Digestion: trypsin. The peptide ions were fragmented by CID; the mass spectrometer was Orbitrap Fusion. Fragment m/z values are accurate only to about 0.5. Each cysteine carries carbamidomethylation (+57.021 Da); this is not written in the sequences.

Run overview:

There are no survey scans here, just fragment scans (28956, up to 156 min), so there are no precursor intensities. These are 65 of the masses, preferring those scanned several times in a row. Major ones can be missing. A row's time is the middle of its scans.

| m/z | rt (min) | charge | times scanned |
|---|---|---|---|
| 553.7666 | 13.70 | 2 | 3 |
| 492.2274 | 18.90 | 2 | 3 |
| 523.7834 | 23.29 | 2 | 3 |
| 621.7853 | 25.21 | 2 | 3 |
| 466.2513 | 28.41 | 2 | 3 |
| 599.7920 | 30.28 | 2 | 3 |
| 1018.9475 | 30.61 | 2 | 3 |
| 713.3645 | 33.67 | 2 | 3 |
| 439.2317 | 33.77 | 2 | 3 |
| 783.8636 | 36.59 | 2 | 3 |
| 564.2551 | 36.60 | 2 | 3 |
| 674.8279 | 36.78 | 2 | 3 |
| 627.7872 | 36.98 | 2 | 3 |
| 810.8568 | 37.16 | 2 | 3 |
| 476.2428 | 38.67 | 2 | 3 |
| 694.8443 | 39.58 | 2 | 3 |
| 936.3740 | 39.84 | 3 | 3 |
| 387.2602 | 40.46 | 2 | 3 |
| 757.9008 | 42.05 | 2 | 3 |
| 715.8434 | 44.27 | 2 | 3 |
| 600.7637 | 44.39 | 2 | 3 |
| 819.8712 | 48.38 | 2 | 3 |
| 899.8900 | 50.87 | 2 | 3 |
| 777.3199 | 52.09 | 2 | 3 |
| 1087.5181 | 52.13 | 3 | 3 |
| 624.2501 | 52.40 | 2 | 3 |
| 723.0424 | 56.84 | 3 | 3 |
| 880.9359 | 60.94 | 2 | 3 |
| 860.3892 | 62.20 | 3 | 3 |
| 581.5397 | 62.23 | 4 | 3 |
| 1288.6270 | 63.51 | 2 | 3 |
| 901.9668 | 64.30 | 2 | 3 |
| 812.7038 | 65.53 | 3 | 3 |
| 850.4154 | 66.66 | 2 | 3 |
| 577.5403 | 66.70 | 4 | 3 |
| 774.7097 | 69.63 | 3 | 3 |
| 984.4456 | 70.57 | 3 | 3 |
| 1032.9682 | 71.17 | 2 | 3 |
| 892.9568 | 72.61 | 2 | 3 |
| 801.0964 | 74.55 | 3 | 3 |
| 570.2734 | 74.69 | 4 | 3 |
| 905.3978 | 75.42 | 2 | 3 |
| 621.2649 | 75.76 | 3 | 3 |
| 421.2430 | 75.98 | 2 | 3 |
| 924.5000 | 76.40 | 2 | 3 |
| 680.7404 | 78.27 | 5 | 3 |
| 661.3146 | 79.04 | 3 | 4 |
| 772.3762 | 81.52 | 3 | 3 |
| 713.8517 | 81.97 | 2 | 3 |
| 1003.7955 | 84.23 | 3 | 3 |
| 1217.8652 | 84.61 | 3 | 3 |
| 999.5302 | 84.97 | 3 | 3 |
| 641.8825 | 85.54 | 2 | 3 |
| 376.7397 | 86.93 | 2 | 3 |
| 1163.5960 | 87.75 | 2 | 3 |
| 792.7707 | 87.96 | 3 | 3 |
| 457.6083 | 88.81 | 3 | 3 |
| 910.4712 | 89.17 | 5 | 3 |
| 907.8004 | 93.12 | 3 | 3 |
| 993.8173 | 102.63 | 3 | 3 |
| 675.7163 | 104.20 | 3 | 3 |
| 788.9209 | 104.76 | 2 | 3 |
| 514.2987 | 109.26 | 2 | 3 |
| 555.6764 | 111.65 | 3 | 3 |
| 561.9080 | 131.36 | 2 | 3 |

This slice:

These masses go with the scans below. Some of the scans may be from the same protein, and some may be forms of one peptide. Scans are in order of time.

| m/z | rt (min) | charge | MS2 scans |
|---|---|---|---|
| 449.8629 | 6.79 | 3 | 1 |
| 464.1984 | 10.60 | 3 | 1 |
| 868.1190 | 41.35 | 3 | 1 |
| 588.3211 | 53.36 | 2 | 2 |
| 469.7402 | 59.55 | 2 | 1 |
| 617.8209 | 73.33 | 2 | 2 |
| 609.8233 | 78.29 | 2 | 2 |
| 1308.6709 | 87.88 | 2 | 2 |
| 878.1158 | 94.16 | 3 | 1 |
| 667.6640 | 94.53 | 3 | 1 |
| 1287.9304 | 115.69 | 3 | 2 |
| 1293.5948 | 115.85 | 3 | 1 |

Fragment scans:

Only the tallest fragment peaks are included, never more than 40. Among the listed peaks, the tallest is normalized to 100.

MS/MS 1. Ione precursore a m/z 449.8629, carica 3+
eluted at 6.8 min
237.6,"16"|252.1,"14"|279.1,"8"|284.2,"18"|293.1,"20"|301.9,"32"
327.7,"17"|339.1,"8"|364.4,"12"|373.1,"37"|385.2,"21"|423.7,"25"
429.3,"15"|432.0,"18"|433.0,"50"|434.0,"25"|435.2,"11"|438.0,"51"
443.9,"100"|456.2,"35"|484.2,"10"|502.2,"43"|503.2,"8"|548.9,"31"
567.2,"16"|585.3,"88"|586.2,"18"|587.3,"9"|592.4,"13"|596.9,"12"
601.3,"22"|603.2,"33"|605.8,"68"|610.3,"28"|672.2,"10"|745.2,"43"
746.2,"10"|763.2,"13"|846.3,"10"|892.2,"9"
Rank 1: HNSYTCEATHK, probability 99%
Matched peaks: p-H2O^3 443.9 | y5 585.3 | y10^2 605.8 | y6 745.2 | b4 502.2 | y6^2 373.1 | y4 456.2 | b5 603.2 | b5^2 301.9 | y9^2 548.9 | y7^2 423.7 | b10^2 601.3 | y3 385.2 | y5^2 or b5-H2O^2 293.1 | y5 iso1 586.2 | y2 284.2 | b2 252.1 | b10-H2O^2 592.4 | b6 763.2 | y10-H2O^2 596.9 | b4-H2O 484.2 | y7 846.3 | y6 iso1 746.2 | b7 892.2 | b3 339.1 | b4 iso1 503.2

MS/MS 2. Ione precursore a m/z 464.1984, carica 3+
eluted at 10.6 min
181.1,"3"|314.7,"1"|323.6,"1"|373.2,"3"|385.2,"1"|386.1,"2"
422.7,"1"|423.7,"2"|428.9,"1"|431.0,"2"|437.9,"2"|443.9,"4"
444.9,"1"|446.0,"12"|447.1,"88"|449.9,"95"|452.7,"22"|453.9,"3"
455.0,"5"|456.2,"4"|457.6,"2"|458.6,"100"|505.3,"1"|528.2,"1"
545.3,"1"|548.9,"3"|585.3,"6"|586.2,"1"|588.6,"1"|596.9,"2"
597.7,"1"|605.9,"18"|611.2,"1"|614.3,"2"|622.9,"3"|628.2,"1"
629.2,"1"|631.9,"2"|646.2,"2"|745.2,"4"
Against scan 1, the neutral mass is about 43.01 Da heavier. Recurring here: that scan's y5, y6, y6^2, y9^2 and y10^2. Shifted by that mass, divided by the ion's charge: that scan's b10^2 to 622.9.
Rank 1: (+43.01)-HNSYTCEATHK, probability 90%
Matched peaks: y10^2 605.9 | y5 585.3 | y6 745.2 | y6^2 373.2 | y9^2 548.9 | b10^2 622.9 | b1 181.1 | y10-H2O^2 596.9 | y5 iso1 586.2

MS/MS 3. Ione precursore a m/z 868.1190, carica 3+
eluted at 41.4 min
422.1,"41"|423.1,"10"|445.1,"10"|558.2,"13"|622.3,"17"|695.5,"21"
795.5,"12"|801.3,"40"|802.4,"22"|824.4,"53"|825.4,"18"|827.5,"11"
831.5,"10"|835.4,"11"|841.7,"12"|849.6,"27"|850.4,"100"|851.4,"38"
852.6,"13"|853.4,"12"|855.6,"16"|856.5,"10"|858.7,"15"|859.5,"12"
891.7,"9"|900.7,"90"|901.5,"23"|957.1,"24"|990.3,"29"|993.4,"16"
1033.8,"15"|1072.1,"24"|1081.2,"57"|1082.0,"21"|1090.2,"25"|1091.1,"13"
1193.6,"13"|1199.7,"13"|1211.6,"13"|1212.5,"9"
Rank 1: DILMTQTPLSLPVSLGDQASISCR, probability 60%
Matched peaks: y17^2 900.7 | y3 422.1 | y13^2 695.5 | y5 622.3 | y9 993.4 | y11 1193.6 | y15^2 795.5 | y3 iso1 423.1 | b17^2 or y17-H2O^2 891.7

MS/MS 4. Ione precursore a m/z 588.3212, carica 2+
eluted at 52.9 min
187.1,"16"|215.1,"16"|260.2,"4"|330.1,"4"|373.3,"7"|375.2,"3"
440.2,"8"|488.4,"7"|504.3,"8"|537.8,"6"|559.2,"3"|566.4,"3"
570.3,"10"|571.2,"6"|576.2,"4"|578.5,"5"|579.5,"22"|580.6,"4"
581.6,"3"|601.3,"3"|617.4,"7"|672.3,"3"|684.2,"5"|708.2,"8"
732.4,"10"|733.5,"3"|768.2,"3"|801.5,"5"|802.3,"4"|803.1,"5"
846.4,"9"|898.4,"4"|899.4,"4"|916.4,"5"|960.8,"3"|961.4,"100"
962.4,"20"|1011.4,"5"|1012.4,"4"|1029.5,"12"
Rank 1: TLDNDIMLIK, probability 99%
Matched peaks: y8 961.4 | p-H2O^2 579.5 | y8 iso1 962.4 | a2 187.1 | b2 215.1 | b9 1029.5 | y6 732.4 | y7 846.4 | y4 504.3 | y5 617.4 | y3 373.3 | y9^2 537.8 | b9-H2O 1011.4 | b8 916.4 | y2 260.2 | b8-H2O 898.4 | b3 330.1 | b5 559.2 | y6 iso1 733.5 | b6 672.3

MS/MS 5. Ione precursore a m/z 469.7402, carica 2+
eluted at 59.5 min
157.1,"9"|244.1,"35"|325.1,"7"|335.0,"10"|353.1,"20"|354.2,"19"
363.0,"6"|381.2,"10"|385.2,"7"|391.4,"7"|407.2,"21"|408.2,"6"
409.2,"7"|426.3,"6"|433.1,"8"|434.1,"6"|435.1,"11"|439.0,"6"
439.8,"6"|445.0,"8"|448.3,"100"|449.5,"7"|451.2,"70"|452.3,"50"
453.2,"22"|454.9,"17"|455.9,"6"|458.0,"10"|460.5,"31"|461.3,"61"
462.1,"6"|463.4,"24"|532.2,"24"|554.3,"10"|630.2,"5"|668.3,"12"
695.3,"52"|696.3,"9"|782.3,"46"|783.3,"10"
Rank 1: (+43.01)-NGGLYFPK, probability 60%
Matched peaks: b6 695.3 | y2 or a3 244.1 | p-H2O^2 460.5 | y4 554.3 | b6 iso1 696.3 | b4 385.2

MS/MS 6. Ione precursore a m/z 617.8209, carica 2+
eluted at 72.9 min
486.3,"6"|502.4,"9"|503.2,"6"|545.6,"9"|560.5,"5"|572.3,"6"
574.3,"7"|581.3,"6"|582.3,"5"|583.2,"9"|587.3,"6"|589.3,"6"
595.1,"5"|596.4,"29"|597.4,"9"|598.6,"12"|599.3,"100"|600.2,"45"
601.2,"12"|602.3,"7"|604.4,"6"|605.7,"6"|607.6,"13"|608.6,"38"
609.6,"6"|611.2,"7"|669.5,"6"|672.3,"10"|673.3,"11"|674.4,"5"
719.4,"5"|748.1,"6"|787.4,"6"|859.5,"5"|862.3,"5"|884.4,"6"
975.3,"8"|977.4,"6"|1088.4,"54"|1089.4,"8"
Rank 1: (+43.01)-TLDNDIM(+15.99)LIK, probability 90%
Matched peaks: b9 1088.4 | p-H2O^2 608.6 | y4-H2O 502.4 | y9^2 545.6 | b9 iso1 1089.4 | b8 975.3 | y8 977.4

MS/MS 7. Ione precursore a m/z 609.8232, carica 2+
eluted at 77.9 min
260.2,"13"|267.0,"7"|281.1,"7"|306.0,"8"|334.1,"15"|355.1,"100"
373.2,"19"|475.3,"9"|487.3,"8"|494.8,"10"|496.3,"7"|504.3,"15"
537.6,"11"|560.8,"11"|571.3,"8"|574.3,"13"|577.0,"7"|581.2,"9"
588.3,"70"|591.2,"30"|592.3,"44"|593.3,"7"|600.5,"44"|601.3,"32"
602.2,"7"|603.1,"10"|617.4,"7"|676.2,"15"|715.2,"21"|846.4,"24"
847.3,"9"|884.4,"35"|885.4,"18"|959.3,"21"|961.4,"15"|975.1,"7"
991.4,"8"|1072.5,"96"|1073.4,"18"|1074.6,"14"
Against scan 6, this peptide measures about 16.00 Da lighter. Shifted by that mass: scan 6's b8 to 959.3, b9 to 1072.5, y8 to 961.4.
Rank 1: (+43.01)-TLDNDIMLIK, probability 90%
Matched peaks: b3-H2O 355.1 | b9 1072.5 | p-H2O^2 600.5 | b7 or y7 846.4 | b6 715.2 | b8 959.3 | y3 373.2 | b9 iso1 1073.4 | y8 961.4 | y4 504.3 | y9 1074.6 | y2 260.2 | y4-NH3 or b4 487.3 | b5 602.2 | y5 617.4

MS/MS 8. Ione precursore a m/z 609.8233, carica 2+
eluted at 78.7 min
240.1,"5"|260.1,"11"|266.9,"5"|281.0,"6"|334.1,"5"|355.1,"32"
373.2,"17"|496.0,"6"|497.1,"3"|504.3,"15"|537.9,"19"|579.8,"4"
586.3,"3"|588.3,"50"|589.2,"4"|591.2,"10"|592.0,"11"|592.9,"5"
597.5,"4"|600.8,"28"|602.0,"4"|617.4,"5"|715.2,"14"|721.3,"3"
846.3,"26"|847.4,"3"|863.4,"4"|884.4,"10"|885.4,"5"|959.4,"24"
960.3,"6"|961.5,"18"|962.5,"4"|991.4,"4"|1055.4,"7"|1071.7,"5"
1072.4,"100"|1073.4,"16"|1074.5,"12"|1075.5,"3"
The same precursor as scan 7. Recurring here: that scan's b8, b9, y2, y3, y4, y5, y8 and y9.
Rank 1: (+43.01)-TLDNDIMLIK, probability 90%
Matched peaks: b9 1072.4 | b3-H2O 355.1 | p-H2O^2 600.8 | b7 846.3 | b8 959.4 | y9^2 537.9 | y8 961.5 | y3 373.2 | b9 iso1 1073.4 | y4 504.3 | b6 715.2 | y9 1074.5 | y2 260.1 | b9-NH3 1055.4 | b8 iso1 960.3 | b2-H2O 240.1 | y5 617.4 | y8 iso1 962.5 | b7 iso1 847.4 | y9 iso1 1075.5

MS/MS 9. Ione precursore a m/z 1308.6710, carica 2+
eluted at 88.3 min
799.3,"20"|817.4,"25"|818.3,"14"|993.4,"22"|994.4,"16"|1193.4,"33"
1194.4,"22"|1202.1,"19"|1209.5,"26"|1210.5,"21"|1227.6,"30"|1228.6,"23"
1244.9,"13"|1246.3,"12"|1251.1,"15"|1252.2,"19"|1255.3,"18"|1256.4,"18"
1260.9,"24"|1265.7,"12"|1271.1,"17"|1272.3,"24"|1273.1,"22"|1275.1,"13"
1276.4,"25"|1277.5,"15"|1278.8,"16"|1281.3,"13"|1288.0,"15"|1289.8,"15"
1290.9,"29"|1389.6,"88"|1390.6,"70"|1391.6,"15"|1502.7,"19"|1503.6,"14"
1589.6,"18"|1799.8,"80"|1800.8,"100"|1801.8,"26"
Rank 1: (+28.03)-DVLMTQTPLSLPVSLGDQASISCR, probability 40%
Matched peaks: y17 iso1 1800.8 | y13 1389.6 | y17 1799.8 | y13 iso1 1390.6 | y11 1193.4 | b11 1227.6 | b11-H2O 1209.5 | b7 817.4 | b11 iso1 1228.6 | y11 iso1 1194.4 | y9 993.4 | b7-H2O 799.3 | y14 1502.7 | y15 1589.6 | y9 iso1 994.4 | y14 iso1 1503.6 | b7 iso1 818.3

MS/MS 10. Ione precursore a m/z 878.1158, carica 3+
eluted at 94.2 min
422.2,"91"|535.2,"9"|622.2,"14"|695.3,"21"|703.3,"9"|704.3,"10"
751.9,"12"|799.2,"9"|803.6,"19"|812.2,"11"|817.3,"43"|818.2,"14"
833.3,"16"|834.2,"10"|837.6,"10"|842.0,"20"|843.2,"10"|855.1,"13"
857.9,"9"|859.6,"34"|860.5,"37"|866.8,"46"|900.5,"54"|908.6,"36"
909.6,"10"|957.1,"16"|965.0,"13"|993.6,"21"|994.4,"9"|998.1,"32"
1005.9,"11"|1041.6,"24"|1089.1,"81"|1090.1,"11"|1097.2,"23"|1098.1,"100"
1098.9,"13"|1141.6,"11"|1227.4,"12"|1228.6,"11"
Rank 1: (+28.03)-DVLM(+15.99)TQTPLSLPVSLGDQASISCR, probability 40%
Matched peaks: y3 422.2 | y17^2 900.5 | b21-H2O^2 1097.2 | y13^2 695.3 | y9 993.6 | b7 833.3 | y5 622.2 | y14^2 751.9 | b19^2 or y19-H2O^2 1005.9 | b7 iso1 834.2 | y4 535.2

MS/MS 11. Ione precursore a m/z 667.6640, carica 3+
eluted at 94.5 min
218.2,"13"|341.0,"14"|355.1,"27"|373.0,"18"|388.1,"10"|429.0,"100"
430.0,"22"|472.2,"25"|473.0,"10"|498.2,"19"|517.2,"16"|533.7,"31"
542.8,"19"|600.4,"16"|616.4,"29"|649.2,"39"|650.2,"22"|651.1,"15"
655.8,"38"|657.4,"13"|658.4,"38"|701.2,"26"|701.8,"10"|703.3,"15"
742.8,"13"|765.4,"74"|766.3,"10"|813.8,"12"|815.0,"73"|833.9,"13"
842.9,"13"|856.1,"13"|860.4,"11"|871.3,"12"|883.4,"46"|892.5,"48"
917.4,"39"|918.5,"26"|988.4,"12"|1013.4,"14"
Rank 1: QIEEQAENAQDSGVEILK, probability 60%
Matched peaks: b15^2 815.0 | y6 658.4 | b13^2 701.2 | b9-H2O^2 498.2 | y3 or y7^2 373.0 | b9 1013.4 | y9 988.4 | y8 860.4

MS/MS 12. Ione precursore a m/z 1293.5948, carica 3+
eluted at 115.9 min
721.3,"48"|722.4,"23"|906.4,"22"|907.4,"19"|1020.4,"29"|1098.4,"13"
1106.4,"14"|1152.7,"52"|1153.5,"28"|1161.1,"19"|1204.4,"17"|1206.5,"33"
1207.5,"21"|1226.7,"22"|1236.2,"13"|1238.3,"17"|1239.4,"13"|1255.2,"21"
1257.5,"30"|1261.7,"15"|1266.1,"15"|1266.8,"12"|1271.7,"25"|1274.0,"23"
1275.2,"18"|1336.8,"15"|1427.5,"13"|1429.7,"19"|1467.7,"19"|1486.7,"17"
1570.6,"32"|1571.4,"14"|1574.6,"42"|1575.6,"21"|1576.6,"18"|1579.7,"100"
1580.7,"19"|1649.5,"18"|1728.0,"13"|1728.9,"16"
Rank 1: DKVSLTCM(+15.99)ITDFFPEDITVEWQWNGQPAENYK as its M+1 isotope, probability 85%
Matched peaks: y19^2 1152.7 | y6 721.3 | b13 1574.6 | y10 1206.5 | b26-H2O^2 or b26-NH3^2 1570.6 | y9 1020.4 | y6 iso1 722.4 | y8 906.4 | y10 iso1 1207.5 | y31^3 1255.2 | b13 iso1 1575.6 | b23^2 1429.7 | y13 1649.5 | b24^2 1486.7 | b22^2 1336.8 | b19-NH3^2 or b19-H2O^2 1106.4 | b12 1427.5 | b29^2 1728.0

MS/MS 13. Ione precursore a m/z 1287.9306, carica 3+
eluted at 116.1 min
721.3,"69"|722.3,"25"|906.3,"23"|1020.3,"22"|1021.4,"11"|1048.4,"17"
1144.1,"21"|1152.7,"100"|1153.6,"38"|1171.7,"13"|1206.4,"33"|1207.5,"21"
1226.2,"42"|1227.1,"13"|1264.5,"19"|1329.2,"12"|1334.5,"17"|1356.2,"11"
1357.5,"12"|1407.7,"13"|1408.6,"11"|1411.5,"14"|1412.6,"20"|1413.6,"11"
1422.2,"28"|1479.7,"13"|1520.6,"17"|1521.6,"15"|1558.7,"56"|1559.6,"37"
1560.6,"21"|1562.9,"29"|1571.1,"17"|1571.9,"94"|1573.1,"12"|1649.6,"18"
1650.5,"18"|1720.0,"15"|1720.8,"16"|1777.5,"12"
Rank 1: DKVSLTCMITDFFPEDITVEWQWNGQPAENYK, probability 90%
Matched peaks: y19^2 1152.7 | y6 721.3 | b13 1558.7 | y20^2 1226.2 | b13 iso1 1559.6 | y10 1206.4 | y6 iso1 722.3 | y8 906.3 | y9 1020.3 | y10 iso1 1207.5 | b23-H2O^2 1412.6 | b11 or b21^2 1264.5 | y13 1649.6 | y13 iso1 1650.5 | y12 1520.6 | b26^2 1571.1 | y11 1334.5 | b9 1048.4 | b29^2 1720.0 | y12 iso1 1521.6 | b12 1411.5 | y23^2 1407.7 | b20^2 1171.7 | y22^2 1357.5 | y9 iso1 1021.4

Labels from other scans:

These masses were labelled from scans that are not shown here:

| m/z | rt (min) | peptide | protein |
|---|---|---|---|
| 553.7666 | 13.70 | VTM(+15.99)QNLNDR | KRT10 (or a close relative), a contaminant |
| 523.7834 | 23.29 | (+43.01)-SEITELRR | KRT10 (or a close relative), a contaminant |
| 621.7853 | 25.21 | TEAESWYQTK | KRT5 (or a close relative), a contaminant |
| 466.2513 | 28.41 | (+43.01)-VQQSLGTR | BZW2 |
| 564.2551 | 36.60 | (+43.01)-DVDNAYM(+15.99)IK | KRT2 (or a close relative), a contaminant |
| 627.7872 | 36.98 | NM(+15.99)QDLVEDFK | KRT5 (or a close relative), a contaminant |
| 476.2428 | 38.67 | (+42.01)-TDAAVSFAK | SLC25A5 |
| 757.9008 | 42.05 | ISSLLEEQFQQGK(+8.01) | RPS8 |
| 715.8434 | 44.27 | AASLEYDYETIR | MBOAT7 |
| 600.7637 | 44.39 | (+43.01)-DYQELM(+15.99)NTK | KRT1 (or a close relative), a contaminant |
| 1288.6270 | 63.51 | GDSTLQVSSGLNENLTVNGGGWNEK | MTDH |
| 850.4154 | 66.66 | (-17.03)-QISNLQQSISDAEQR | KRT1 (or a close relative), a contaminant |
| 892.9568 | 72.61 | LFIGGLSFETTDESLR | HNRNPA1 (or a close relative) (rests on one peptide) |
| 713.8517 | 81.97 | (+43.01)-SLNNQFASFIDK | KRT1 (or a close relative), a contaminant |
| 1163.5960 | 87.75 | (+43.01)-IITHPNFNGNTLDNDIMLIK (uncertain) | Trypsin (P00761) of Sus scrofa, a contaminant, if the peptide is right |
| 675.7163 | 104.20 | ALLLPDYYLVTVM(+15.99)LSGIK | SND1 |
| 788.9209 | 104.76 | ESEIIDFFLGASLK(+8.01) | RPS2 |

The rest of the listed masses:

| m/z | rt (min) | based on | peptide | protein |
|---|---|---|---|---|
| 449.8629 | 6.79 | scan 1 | HNSYTCEATHK | - |
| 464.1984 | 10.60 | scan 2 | (+43.01)-HNSYTCEATHK | - |
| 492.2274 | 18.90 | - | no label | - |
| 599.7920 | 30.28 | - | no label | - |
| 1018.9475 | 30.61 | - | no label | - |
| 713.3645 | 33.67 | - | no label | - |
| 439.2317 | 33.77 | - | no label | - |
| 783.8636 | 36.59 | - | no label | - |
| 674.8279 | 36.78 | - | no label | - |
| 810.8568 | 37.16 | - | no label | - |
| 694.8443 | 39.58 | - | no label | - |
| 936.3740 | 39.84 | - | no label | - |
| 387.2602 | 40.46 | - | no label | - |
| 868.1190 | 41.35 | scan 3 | DILMTQTPLSLPVSLGDQASISCR (uncertain) | - |
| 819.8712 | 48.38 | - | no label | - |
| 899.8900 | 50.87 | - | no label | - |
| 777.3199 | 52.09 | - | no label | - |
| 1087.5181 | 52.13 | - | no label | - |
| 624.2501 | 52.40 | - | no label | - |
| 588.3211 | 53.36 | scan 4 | TLDNDIMLIK | Trypsin (P00761) of Sus scrofa, a contaminant |
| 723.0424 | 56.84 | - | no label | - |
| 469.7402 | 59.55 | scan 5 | (+43.01)-NGGLYFPK (uncertain) | - |
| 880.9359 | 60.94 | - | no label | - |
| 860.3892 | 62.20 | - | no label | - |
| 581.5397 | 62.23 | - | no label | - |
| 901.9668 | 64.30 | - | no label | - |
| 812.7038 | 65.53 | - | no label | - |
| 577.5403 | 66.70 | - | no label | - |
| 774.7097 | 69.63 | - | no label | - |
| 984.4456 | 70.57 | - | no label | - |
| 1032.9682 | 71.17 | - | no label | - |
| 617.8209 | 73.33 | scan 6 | (+43.01)-TLDNDIM(+15.99)LIK | Trypsin (P00761) of Sus scrofa, a contaminant |
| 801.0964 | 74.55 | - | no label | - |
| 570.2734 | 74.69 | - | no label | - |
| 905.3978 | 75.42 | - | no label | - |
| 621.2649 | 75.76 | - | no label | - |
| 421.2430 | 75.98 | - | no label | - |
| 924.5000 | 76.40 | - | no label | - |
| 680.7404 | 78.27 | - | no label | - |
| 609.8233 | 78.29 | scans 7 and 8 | (+43.01)-TLDNDIMLIK | Trypsin (P00761) of Sus scrofa, a contaminant |
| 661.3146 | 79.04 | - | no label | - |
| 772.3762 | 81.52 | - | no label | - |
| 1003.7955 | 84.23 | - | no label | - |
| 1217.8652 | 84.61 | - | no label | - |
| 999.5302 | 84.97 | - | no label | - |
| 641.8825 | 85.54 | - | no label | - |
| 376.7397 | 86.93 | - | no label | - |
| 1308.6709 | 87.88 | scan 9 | (+28.03)-DVLMTQTPLSLPVSLGDQASISCR (only a guess) | - |
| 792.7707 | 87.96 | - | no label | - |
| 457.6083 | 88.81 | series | probably an ethoxylated polymer, one of a series 44.026 Da apart in neutral mass | - |
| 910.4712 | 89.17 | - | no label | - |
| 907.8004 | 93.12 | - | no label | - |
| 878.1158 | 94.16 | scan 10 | (+28.03)-DVLM(+15.99)TQTPLSLPVSLGDQASISCR (only a guess) | - |
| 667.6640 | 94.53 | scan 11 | QIEEQAENAQDSGVEILK (uncertain) | - |
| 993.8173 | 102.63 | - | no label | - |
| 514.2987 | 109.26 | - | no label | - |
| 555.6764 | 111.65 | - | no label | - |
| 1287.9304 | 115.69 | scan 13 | DKVSLTCMITDFFPEDITVEWQWNGQPAENYK | - |
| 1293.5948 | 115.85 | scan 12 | DKVSLTCM(+15.99)ITDFFPEDITVEWQWNGQPAENYK as its M+1 isotope | - |
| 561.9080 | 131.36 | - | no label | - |